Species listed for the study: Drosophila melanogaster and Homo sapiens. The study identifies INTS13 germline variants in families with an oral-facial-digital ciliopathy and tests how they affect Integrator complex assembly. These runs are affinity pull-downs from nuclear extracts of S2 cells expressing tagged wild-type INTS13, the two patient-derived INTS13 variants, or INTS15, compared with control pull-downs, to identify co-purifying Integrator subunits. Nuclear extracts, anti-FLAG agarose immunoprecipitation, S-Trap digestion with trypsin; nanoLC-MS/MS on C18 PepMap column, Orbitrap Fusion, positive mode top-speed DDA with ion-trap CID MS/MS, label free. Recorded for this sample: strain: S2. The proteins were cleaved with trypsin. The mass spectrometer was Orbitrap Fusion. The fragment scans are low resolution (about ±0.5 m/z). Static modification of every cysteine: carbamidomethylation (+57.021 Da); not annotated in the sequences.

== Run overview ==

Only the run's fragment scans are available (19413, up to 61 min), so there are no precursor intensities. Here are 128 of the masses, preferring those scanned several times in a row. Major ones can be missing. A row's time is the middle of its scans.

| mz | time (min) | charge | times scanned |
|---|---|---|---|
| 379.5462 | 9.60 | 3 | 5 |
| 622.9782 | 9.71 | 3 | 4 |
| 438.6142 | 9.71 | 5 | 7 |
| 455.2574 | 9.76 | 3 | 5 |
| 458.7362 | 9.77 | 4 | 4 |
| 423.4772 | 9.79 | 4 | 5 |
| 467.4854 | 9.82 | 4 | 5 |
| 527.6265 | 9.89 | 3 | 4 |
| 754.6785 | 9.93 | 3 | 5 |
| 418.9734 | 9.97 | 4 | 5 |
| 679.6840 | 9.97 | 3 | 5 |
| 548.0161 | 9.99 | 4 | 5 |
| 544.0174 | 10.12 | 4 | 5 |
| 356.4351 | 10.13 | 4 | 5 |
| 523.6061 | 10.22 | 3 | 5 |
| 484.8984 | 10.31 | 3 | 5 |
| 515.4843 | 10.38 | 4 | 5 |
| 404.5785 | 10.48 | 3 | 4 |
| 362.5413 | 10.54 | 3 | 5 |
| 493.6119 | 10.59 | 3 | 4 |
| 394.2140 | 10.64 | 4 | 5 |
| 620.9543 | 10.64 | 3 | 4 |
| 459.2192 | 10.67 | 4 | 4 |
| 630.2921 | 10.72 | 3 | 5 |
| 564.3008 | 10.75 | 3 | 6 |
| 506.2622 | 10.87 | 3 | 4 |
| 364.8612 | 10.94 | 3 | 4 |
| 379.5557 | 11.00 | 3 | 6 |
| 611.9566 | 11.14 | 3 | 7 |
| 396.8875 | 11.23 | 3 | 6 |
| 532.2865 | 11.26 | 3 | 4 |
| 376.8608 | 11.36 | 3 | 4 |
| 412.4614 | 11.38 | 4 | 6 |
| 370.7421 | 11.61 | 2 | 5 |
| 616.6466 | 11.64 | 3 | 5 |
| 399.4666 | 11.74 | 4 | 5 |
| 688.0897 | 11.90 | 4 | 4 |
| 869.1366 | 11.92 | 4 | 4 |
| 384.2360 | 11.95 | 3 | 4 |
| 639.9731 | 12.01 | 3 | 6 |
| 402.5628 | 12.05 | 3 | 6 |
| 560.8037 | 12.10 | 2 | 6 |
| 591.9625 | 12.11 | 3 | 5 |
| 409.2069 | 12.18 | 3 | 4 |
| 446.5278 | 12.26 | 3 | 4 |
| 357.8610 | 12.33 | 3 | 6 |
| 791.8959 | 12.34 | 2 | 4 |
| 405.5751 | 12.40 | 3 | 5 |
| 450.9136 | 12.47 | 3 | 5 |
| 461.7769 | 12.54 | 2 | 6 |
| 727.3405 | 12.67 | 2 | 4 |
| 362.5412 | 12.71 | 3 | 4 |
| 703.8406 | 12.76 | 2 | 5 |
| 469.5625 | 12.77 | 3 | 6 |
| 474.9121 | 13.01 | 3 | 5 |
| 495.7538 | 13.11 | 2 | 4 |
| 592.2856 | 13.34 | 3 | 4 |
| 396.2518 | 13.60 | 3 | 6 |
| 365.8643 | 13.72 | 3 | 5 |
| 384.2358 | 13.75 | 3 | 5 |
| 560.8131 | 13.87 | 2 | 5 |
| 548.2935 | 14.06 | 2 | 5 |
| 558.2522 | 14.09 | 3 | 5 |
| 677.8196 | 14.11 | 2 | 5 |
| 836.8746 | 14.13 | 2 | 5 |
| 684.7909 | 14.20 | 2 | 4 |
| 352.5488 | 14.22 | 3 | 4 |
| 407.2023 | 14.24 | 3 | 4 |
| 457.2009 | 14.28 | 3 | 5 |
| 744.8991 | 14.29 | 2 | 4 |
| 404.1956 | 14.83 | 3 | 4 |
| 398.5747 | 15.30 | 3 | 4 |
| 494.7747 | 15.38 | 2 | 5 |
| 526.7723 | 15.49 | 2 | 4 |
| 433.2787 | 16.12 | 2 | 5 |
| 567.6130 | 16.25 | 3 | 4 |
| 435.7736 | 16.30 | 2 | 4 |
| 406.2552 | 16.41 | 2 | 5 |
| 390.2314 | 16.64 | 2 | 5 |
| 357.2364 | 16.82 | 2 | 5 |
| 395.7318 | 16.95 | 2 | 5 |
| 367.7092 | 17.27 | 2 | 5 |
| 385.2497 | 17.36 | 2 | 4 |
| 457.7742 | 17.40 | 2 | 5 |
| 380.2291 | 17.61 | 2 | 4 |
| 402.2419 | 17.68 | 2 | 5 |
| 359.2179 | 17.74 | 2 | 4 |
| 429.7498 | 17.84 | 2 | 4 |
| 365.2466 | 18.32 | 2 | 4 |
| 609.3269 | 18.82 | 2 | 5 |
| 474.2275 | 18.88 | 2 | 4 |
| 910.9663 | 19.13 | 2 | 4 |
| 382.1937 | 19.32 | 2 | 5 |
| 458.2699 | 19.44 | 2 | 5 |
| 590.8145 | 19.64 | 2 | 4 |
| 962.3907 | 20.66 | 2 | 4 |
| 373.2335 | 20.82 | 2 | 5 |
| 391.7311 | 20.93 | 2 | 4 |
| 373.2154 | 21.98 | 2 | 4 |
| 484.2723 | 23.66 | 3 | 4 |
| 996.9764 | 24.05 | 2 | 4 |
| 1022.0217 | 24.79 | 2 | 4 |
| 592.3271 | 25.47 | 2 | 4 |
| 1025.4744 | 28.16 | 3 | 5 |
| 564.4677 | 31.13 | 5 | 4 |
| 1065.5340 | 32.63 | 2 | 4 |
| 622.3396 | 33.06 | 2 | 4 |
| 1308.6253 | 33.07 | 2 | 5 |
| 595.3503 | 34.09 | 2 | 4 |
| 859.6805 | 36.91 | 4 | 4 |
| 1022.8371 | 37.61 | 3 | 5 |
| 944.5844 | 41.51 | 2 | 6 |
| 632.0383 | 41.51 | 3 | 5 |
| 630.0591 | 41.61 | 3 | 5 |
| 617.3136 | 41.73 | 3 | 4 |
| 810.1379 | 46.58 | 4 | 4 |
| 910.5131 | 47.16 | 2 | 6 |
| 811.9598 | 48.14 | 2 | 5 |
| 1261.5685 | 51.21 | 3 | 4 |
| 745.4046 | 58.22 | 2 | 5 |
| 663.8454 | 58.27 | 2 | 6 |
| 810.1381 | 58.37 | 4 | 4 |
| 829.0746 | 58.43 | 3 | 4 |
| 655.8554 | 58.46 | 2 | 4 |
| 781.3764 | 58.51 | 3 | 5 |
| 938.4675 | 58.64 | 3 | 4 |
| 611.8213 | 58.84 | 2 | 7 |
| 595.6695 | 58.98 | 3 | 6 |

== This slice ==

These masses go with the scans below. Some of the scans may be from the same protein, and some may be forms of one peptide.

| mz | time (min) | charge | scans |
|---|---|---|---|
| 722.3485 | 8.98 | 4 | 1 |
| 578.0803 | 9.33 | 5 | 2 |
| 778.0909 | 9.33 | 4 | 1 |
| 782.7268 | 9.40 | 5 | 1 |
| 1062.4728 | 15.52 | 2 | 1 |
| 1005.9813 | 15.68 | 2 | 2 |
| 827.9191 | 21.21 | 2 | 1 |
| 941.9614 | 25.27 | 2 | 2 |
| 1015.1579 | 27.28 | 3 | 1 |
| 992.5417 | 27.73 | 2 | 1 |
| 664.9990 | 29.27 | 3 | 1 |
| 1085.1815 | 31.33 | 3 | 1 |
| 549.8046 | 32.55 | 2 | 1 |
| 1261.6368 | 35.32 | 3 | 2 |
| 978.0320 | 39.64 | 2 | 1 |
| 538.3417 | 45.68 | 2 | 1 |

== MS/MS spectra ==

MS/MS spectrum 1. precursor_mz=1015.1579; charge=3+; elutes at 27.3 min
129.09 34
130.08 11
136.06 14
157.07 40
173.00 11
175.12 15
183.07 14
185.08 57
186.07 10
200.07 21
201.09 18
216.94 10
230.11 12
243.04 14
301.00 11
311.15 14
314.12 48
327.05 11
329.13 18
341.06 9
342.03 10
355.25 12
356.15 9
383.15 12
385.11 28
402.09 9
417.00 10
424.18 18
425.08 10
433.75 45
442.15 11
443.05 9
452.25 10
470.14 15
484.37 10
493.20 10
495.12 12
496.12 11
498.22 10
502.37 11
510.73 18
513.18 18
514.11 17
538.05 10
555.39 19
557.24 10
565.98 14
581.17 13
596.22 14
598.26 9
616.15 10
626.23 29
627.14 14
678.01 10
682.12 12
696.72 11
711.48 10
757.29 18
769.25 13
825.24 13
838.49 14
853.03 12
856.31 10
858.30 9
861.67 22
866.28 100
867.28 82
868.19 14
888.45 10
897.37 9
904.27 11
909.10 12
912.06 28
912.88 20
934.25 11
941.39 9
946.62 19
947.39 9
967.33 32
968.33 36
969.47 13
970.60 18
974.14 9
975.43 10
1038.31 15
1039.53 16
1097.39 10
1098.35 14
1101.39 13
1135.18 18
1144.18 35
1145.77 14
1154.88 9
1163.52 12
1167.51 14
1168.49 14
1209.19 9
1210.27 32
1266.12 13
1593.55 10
Ion assignments: immonium Y 136.06, a2 157.07, y1 175.12, b2 185.08, b3 314.12, b4 385.11, y8²⁺ 433.75, y9²⁺ 484.37, y4-NH3 493.20, b5-H2O 495.12, b5 513.18, y5 581.17, a6 598.26, b6 626.23, b6 13C 627.14, y6 682.12, b7 757.29, y7 769.25, y16²⁺ 861.67, y8 866.28, y17²⁺ 912.06, b9-H2O 941.39, y9 967.33, y21²⁺ 1144.18, y11 1167.51, y23²⁺ 1266.12
ID: ALEAQLMSDFDTKPISEEATPSTAATYR
ID confidence: firm

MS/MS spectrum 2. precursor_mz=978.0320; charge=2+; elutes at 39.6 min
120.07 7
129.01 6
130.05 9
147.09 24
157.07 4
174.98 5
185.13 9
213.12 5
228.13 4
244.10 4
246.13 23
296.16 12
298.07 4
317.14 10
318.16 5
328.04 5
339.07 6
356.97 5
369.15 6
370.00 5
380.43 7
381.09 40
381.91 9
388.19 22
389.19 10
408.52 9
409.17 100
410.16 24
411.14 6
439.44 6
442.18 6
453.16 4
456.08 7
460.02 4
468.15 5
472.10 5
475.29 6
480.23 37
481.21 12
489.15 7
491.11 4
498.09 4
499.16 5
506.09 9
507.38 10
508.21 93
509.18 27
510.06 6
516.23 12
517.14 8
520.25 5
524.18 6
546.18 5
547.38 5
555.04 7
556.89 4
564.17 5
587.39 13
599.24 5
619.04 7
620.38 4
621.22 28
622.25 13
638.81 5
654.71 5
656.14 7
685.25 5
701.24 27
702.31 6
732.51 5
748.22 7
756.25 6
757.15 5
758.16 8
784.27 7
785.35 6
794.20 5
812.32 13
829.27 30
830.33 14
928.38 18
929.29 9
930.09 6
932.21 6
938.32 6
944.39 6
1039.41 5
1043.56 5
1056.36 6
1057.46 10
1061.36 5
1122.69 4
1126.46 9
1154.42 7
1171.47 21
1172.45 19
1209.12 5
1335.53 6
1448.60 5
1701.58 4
Ion assignments: y1-H2O 129.01, y1-NH3 130.05, y1 147.09, y2-H2O 228.13, y2 246.13, b3 296.16, y3 317.14, a4 381.09, y4 388.19, b4 409.17, b4 13C 410.16, a5 480.23, b5-NH3 491.11, y5-NH3 499.16, b5 508.21, b5 13C 509.18, y5 516.23, y6 587.39, b6 621.22, b6 13C 622.25, y7 701.24, y7 13C 702.31, a7 756.25, b7 784.27, y8-NH3 812.32, y8 829.27, y8 13C 830.33, y9 928.38, y9 13C 929.29, y10-NH3 1039.41, y10 1056.36, b10 1126.46, y11-NH3 1154.42, y11 1171.47, y11 13C 1172.45
ID: [-17.0265]-QLALVLYDQVQNAQAAVK
ID confidence: firm

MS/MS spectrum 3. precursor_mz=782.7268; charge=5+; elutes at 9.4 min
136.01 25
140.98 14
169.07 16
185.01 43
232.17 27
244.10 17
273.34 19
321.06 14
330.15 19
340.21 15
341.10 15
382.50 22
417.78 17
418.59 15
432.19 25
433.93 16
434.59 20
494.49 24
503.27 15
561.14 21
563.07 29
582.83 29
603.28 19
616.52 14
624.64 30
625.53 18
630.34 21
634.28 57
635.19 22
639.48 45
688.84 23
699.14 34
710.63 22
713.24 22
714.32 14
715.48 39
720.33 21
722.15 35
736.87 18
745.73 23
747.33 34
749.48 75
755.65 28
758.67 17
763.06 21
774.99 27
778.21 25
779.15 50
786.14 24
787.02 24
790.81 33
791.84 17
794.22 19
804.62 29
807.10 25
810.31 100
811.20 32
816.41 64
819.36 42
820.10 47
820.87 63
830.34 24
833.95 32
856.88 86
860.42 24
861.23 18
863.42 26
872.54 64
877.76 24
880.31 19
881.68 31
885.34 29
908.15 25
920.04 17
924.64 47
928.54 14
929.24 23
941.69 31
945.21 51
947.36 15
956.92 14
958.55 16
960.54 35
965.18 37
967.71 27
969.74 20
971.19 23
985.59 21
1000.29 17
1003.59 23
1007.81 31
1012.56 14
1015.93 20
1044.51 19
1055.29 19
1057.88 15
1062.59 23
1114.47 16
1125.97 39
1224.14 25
Ion assignments: immonium Y 136.01, b2 185.01, y2 232.17, a3 244.10, y4 432.19, y5 563.07, y6 634.28, y6 13C 635.19, precursor-H2O⁵⁺ 779.15, y7 794.22, b25³⁺ 816.41, y16²⁺ 819.36, b17²⁺ 833.95, y26³⁺ or b27³⁺ 881.68, y8 908.15, b28³⁺ 924.64, y9 965.18, b25²⁺ 1224.14
ID: SPSSYSSSHSSSSSSHSSSHSHASSPVQSSGNCAMAEGR
ID confidence: firm

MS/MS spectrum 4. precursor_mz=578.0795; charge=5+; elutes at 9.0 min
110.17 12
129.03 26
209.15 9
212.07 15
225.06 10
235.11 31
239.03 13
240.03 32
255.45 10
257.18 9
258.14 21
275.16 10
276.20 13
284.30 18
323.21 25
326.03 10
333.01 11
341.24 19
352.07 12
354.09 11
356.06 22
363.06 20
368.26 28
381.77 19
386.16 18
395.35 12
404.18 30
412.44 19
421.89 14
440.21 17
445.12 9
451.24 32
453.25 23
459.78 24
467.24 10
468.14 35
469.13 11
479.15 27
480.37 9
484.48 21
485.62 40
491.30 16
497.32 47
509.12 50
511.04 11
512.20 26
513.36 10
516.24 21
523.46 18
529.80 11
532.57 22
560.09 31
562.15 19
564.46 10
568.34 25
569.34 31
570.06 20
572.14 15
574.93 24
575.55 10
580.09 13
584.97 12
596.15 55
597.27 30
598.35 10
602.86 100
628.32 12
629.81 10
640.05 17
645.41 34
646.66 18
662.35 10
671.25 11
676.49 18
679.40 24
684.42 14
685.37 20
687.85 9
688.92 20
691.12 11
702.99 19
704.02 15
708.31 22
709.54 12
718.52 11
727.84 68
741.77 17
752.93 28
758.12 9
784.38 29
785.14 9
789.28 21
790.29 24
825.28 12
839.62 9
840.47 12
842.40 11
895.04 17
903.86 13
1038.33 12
Ion assignments: immonium H 110.17, a2 or y1-H2O 129.03, y2 275.16, b4-H2O 363.06, b8²⁺ 404.18, b5 468.14, b5 13C 469.13, y13³⁺ 485.62, y4 509.12, b6 596.15, y13²⁺ 727.84, y14²⁺ 784.38, b8-H2O 789.28, y7 790.29
ID: VGSHSQPNQQQQLPHQQSSSGHPHQK
ID confidence: firm

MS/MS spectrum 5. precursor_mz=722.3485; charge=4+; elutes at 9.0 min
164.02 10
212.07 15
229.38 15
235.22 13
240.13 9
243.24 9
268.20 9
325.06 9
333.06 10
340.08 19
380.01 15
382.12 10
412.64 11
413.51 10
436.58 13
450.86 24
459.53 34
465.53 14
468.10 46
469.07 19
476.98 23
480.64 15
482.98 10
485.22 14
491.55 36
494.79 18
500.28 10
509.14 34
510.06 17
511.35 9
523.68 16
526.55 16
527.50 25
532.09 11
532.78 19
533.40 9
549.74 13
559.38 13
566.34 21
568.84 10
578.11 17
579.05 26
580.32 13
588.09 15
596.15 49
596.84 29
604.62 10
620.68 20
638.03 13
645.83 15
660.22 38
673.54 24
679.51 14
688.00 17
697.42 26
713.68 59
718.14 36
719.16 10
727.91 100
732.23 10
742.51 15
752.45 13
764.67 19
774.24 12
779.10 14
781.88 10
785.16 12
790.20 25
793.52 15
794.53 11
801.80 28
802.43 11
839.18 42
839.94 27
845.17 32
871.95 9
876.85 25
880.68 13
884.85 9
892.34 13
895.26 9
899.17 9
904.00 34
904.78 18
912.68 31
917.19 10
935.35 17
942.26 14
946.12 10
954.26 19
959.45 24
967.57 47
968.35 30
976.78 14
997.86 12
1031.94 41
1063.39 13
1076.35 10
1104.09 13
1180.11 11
Same neutral mass as scan 4, at another charge and at about the same time. The peaks in common include that scan's b5, b6, y4, y7 and y13²⁺.
Ion assignments: b5 468.10, b5 13C 469.07, y4 509.14, b6-H2O 578.11, b6 596.15, b12²⁺ 660.22, precursor-H2O⁴⁺ 718.14, y13²⁺ 727.91, y7 790.20, y16²⁺ 912.68, b9 935.35, b10 1063.39
ID: VGSHSQPNQQQQLPHQQSSSGHPHQK
ID confidence: firm

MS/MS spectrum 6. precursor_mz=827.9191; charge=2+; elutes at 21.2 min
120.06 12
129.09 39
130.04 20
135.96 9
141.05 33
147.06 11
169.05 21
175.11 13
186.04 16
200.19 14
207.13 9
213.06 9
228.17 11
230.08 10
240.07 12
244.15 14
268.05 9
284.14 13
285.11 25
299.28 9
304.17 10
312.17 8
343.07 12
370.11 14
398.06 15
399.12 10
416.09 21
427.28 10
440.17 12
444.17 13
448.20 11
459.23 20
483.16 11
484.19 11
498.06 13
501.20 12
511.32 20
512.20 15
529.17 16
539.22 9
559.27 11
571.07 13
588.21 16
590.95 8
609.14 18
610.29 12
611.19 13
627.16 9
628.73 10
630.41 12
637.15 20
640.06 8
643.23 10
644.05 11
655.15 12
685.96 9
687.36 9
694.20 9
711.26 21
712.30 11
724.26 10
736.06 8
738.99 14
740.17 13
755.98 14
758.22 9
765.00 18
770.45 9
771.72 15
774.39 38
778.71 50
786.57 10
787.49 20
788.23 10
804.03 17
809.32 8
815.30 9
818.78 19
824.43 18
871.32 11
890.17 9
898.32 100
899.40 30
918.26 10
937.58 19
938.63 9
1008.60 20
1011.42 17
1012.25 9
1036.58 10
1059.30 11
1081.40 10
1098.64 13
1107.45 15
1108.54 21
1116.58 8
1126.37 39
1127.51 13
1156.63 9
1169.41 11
Ion assignments: y1-H2O 129.09, y1 147.06, b2-H2O 213.06, y2 244.15, b4-H2O 398.06, b4 416.09, y4 459.23, a5 501.20, b5 529.17, y5 588.21, b6-NH3 627.16, y6 687.36, precursor-H2O²⁺ 818.78, y8 898.32, y8 13C 899.40, y9 1011.42, y9 13C 1012.25, y10 1126.37, y10 13C 1127.51
ID: ETANIDIPNVESQPK
ID confidence: firm

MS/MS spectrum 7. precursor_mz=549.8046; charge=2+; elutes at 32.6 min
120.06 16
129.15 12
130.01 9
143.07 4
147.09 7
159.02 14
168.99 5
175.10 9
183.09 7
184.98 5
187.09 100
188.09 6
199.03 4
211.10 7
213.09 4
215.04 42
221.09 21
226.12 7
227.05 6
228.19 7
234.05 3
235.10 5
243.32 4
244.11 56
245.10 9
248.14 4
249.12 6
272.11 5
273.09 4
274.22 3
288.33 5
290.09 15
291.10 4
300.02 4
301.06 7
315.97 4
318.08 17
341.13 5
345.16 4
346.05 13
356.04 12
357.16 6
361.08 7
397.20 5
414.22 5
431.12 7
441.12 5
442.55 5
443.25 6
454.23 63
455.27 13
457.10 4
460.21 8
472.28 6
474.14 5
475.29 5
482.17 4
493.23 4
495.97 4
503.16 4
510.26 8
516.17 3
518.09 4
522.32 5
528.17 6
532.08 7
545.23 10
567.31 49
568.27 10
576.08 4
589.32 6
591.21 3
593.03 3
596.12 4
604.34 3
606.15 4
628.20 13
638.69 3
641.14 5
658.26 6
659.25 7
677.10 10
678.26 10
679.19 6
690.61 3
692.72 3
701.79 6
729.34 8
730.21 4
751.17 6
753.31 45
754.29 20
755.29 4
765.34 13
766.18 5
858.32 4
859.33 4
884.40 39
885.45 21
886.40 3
Ion assignments: y1 147.09, immonium W 159.02, a2 187.09, b2 215.04, y2-H2O 226.12, y2 244.11, a3 318.08, b3 346.05, y3 357.16, y4 454.23, y4 13C 455.27, b4 532.08, y5 567.31, y5 13C 568.27, y6 753.31, y6 13C 754.29, y7 884.40, y7 13C 885.45
ID: DVMWLPLPK
ID confidence: firm

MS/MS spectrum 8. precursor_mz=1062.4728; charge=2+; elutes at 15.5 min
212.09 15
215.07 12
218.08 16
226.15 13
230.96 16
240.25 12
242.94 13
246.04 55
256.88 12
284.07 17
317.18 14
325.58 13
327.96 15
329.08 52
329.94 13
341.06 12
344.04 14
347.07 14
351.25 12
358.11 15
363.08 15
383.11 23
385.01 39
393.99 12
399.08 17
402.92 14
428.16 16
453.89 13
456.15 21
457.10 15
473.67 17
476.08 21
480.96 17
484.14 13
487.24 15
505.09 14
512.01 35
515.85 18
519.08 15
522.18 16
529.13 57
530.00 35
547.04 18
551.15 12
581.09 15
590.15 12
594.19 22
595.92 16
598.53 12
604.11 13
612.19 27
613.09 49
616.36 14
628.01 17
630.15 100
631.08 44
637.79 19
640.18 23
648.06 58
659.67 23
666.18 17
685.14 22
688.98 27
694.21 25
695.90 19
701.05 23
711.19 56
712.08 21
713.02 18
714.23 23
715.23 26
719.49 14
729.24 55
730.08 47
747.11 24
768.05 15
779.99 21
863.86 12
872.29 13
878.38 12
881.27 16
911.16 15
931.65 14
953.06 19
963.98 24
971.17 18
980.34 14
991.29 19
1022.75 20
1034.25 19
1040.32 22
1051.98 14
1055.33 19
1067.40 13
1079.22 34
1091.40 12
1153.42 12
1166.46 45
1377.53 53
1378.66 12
Ion assignments: a2 218.08, b2 246.04, b3-H2O 329.08, b3 347.07, y3 363.08, b4 476.08, a5 519.08, b5-H2O 529.13, b5 547.04, y5 551.15, b6-H2O 630.15, b6-H2O 13C 631.08, b6 648.06, y6 666.18, b7-H2O 729.24, b7 747.11, y8 881.27, y10 1079.22, y11 1166.46, y13 1377.53, y13 13C 1378.66
ID: NMTEATVPNSPTTNDTSSEK
ID confidence: firm

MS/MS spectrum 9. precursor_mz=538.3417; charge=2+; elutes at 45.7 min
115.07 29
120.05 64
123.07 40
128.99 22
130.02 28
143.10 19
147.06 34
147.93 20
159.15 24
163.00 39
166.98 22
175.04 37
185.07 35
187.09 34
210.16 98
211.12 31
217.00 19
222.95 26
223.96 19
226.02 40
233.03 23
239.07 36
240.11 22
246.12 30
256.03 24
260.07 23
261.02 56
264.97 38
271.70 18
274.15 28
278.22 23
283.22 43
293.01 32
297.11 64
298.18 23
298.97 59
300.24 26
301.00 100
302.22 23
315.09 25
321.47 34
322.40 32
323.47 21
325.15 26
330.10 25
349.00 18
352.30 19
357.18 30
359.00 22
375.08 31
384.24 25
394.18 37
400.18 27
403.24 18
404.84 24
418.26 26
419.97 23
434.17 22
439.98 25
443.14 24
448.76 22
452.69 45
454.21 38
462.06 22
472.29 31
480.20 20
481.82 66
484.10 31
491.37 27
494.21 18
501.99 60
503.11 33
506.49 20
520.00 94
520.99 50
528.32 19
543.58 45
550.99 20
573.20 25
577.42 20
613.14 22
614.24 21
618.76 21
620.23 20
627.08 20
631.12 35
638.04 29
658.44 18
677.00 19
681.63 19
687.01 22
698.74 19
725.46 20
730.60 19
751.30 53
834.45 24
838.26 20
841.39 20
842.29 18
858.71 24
Ion assignments: no assignments
ID: none found

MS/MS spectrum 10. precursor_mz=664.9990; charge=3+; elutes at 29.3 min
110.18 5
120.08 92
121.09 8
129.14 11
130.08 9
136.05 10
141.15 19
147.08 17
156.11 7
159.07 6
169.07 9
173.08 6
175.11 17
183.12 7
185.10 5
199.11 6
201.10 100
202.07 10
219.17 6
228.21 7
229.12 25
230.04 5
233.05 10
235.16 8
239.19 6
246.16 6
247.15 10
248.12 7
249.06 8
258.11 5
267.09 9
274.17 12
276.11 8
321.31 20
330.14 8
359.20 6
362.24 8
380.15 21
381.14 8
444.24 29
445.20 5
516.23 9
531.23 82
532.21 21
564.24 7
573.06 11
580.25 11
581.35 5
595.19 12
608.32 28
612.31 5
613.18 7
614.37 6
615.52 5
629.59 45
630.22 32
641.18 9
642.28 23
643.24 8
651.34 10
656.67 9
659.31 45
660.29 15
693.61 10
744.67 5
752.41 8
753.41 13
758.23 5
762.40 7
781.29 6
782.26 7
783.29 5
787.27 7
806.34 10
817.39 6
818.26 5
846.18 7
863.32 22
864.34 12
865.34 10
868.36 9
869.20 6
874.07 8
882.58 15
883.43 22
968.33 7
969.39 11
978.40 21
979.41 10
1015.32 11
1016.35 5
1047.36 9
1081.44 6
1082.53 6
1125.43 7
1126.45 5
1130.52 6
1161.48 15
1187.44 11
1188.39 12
Ion assignments: immonium F 120.08, immonium Y 136.05, y1 175.11, a2 201.10, b2 229.12, y2 274.17, y6²⁺ 330.14, y4 444.24, y4 13C 445.20, y5 531.23, y5 13C 532.21, a5 580.25, b5 608.32, y6-NH3 642.28, y6-NH3 13C 643.24, y6 659.31, y6 13C 660.29, y12²⁺ 693.61, y7 806.34, y8 863.32, y8 13C 864.34, b7 868.36, b7 13C 869.20, y15-H2O²⁺ 874.07, y15²⁺ 883.43, y9 978.40, y9 13C 979.41, b8 1015.32, b8 13C 1016.35, y10 1125.43, y10 13C 1126.45, b9 1130.52, b10 1187.44
ID: DILEHPYFN[+0.9840]GFQSGLVR
ID confidence: firm

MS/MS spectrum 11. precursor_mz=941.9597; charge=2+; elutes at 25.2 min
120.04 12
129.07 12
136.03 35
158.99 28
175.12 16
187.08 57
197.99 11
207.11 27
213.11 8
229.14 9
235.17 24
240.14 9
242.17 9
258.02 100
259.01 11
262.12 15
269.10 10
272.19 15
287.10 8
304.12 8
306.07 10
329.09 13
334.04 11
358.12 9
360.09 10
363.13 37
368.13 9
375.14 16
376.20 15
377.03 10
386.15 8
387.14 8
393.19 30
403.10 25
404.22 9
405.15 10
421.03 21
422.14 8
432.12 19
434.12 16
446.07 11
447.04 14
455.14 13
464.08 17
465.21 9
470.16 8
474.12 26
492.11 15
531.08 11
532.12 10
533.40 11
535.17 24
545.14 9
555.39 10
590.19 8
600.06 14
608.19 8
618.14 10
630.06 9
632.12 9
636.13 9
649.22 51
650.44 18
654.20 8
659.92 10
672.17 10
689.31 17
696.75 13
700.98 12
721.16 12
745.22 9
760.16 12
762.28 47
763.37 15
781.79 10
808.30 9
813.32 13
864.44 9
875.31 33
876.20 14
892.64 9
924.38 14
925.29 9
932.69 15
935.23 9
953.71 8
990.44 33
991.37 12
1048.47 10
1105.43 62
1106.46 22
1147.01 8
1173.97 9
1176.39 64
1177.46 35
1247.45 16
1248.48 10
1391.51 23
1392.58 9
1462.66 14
Ion assignments: immonium Y 136.03, a2 158.99, y1 175.12, b2 187.08, b3 258.02, y2 262.12, y3 363.13, a4 393.19, b4-H2O 403.10, b4-H2O 13C 404.22, b4 421.03, b4 13C 422.14, y4 434.12, a5 464.08, b5-H2O 474.12, b5 492.11, b6-H2O 531.08, y5 535.17, a7 608.19, b7-H2O 618.14, b7 636.13, y6 649.22, b8-H2O 689.31, y7-NH3 745.22, b9-H2O 760.16, y7 762.28, y7 13C 763.37, y16²⁺ 813.32, y8 875.31, y8 13C 876.20, precursor-H2O²⁺ 932.69, y9 990.44, y9 13C 991.37, y10 1105.43, y10 13C 1106.46, y11 1176.39, y11 13C 1177.46, y12 1247.45, y12 13C 1248.48, y14 1391.51, y14 13C 1392.58, y15 1462.66
ID: SVAYAGSAADDLLNTATSR
ID confidence: firm

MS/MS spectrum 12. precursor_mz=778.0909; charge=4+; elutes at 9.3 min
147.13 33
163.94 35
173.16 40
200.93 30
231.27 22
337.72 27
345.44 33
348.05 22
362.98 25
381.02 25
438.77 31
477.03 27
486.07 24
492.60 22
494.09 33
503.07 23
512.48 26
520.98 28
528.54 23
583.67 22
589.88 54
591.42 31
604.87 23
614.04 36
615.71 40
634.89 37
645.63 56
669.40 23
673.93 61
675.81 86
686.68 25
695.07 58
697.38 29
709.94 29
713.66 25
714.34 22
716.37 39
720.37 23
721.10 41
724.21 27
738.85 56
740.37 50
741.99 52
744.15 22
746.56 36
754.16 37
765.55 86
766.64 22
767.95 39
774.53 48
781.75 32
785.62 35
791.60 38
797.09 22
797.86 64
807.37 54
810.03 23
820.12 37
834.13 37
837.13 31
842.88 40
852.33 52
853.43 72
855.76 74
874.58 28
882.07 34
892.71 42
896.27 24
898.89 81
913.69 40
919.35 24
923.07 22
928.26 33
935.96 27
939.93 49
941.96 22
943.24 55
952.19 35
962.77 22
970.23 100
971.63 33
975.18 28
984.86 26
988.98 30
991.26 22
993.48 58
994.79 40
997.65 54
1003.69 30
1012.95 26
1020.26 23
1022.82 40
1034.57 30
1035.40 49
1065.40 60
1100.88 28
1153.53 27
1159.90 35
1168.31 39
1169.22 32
Ion assignments: y1 147.13, a2 173.16, b2 200.93, y21³⁺ 714.34, y26³⁺ 898.89, b21²⁺ 971.63, b22²⁺ or y20²⁺ 1035.40
ID: LSSQESNHSAGGGGSCGGSSHQIHHEDYVK
ID confidence: good

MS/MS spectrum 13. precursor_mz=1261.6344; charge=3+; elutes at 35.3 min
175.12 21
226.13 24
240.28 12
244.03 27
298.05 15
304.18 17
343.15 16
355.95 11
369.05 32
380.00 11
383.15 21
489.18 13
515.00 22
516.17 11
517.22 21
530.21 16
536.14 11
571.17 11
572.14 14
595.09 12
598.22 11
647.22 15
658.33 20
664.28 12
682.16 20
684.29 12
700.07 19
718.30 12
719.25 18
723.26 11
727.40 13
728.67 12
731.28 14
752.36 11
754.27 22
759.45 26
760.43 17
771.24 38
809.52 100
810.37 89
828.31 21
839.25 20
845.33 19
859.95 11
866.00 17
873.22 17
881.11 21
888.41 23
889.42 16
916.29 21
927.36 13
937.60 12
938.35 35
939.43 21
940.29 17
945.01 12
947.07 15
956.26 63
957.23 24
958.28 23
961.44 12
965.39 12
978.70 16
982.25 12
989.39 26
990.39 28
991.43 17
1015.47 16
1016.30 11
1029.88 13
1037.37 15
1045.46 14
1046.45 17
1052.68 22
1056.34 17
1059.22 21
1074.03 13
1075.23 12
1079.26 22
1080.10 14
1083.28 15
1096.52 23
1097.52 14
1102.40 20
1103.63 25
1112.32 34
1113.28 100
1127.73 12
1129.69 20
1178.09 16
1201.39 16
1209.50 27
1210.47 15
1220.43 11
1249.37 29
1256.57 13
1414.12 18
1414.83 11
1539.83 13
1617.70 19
Ion assignments: y1 175.12, y2 304.18, y4 530.21, b6 572.14, y5 658.33, b7-H2O 682.16, b7 700.07, y6 759.45, y14²⁺ 809.52, b8 828.31, y15²⁺ 866.00, y7 888.41, y7 13C 889.42, b9-H2O 938.35, b9-H2O 13C 939.43, b9 956.26, b9 13C 957.23, y8 989.39, b21-H2O²⁺ or y19²⁺ 1074.03, y9 1102.40, b24²⁺ 1209.50, y10 1249.37, y14 1617.70
ID: GQPTSTQQQPPALTNSATENLPGVDFLTETQLLER isolated at M+1
ID confidence: good
Close rivals: GQPTSTQQQPPALTNSATEN[+0.9840]LPGVDFLTETQLLER, speculative
Either deamidation, or the instrument picked a heavier isotope.

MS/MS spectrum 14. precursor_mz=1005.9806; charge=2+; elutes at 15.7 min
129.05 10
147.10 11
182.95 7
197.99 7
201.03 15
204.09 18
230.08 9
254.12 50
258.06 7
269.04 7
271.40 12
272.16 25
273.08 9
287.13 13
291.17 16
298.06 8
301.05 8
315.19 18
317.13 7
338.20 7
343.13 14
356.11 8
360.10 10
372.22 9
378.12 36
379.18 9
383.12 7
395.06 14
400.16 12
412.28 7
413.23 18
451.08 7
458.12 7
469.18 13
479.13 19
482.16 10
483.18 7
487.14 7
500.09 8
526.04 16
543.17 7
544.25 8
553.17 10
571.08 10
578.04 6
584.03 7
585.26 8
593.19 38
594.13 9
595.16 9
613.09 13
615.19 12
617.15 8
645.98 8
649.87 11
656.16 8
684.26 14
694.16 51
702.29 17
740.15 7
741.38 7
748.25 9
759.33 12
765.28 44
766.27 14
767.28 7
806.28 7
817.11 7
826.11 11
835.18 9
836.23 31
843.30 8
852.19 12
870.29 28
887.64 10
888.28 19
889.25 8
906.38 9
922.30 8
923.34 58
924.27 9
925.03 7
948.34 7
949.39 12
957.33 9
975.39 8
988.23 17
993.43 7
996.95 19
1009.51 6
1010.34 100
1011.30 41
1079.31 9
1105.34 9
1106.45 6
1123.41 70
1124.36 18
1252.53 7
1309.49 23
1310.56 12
Ion assignments: y1-H2O 129.05, y1 147.10, b2-H2O 182.95, b2 201.03, y2 204.09, b3-H2O 254.12, b3 272.16, y3 291.17, a4 315.19, b4 343.13, y4-H2O 360.10, a5 372.22, y4 378.12, y4 13C 379.18, b5-NH3 383.12, b5 400.16, b6-H2O 469.18, y5 479.13, b6 487.14, b7 544.25, y6 593.19, y6 13C 594.13, b9-H2O 684.26, y7 694.16, b9 702.29, b10-H2O 741.38, y8-NH3 748.25, b10 759.33, y8 765.28, y8 13C 766.27, y18²⁺ 806.28, y9 836.23, b11-H2O or y20²⁺ 870.29, b11 888.28, b11 13C 889.25, y10-NH3 or y21²⁺ 906.38, y10 923.34, y10 13C 924.27, y22²⁺ 949.39, y11-NH3 993.43, precursor-H2O²⁺ 996.95, y11 1010.34, y11 13C 1011.30, y12 1123.41, y12 13C 1124.36, y13 1252.53, y14 1309.49, y14 13C 1310.56
ID: ISAAGSGSAGELSSAATNTSSGK
ID confidence: firm

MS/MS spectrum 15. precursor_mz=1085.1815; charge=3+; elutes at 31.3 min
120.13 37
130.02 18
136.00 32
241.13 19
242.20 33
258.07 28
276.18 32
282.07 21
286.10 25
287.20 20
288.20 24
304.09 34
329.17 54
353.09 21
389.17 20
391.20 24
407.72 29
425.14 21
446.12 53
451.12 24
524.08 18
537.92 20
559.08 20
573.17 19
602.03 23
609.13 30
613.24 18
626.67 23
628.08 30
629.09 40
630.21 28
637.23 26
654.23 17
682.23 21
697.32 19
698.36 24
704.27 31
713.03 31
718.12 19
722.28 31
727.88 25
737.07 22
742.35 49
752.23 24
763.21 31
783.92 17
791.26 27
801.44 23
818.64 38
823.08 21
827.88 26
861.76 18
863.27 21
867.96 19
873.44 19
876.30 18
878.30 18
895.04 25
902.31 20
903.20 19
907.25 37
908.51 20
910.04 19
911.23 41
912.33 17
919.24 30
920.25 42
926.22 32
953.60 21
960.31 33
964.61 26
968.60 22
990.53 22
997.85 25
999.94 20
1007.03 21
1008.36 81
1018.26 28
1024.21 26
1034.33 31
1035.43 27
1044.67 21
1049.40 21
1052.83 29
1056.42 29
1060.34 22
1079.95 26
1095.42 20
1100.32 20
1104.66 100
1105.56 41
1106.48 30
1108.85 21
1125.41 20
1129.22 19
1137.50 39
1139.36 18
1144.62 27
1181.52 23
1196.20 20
Ion assignments: immonium Y 136.00, y2-H2O or b4²⁺ 258.07, y2 or a2 276.18, b2-H2O 286.10, b2 304.09, y3 389.17, y4 446.12, y5 609.13, b11²⁺ 713.03, y6 722.28, b6 791.26, b13²⁺ 827.88, b7-NH3 902.31, y8 907.25, b15²⁺ 920.25, y9 1008.36, b8 1034.33, y10 1137.50, b9 1181.52
ID: FRPNIYQDFQDETIADYETGQLYGLEK
ID confidence: firm

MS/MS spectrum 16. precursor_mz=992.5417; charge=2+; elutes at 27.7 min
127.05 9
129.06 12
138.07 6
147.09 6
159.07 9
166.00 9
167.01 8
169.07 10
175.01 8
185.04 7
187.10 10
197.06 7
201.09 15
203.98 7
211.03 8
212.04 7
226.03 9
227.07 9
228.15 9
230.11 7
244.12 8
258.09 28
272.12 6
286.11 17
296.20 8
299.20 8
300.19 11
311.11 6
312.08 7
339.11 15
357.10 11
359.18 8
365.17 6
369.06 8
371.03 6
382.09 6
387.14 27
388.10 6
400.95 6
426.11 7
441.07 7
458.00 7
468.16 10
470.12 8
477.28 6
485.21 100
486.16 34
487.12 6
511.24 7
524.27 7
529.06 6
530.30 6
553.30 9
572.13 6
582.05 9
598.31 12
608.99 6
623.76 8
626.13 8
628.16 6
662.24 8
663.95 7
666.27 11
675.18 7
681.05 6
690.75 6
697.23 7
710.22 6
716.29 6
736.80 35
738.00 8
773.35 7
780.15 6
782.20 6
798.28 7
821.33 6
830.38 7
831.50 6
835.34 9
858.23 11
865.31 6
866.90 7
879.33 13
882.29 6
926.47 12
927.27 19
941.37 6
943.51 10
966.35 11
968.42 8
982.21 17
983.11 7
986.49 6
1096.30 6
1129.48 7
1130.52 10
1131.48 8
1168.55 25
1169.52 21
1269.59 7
Ion assignments: y1-H2O 129.06, y1 147.09, a2 159.07, b2-H2O 169.07, b2 187.10, a3 230.11, b3 258.09, a4 359.18, b4-H2O 369.06, b4 387.14, b5-H2O 468.16, y4 485.21, y5 598.31, b7-H2O 697.23, b8-H2O 798.28, y7 830.38, y8-NH3 926.47, y8 943.51, y10 1168.55, y10 13C 1169.52, y11 1269.59
ID: SVAEVQTTPQLMTIPLQK
ID confidence: firm

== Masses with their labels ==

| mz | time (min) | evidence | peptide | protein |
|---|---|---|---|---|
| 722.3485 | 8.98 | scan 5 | VGSHSQPNQQQQLPHQQSSSGHPHQK | spen |
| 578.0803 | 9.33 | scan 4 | VGSHSQPNQQQQLPHQQSSSGHPHQK | spen |
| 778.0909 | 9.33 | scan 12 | LSSQESNHSAGGGGSCGGSSHQIHHEDYVK | spen |
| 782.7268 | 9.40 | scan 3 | SPSSYSSSHSSSSSSHSSSHSHASSPVQSSGNCAMAEGR | spen |
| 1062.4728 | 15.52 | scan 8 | NMTEATVPNSPTTNDTSSEK | spen |
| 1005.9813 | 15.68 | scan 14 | ISAAGSGSAGELSSAATNTSSGK | spen |
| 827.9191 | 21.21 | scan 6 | ETANIDIPNVESQPK | spen |
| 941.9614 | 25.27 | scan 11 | SVAYAGSAADDLLNTATSR | spen |
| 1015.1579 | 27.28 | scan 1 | ALEAQLMSDFDTKPISEEATPSTAATYR | spen |
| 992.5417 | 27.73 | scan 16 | SVAEVQTTPQLMTIPLQK | spen |
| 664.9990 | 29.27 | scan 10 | DILEHPYFN[+0.9840]GFQSGLVR | Cdk1 |
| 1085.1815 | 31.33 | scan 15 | FRPNIYQDFQDETIADYETGQLYGLEK | larp |
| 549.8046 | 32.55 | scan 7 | DVMWLPLPK | spen |
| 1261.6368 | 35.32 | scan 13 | GQPTSTQQQPPALTNSATENLPGVDFLTETQLLER isolated at M+1 | Gyf |
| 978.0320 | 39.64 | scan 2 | [-17.0265]-QLALVLYDQVQNAQAAVK | spen |
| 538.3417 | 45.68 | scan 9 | no label | - |

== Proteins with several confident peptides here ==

- Scans 1, 2, 3, 4, 5, 6, 7, 8, 11, 12, 14 and 16: 11 peptides of Protein split ends (spen, Q8SX83). These scans cover residues 293-311, 451-489, 770-787, 1305-1313, 2150-2179, 2344-2366, 2755-2774, 2974-3001, 3460-3474, 3746-3763 and 4037-4062 of its 5560 residues.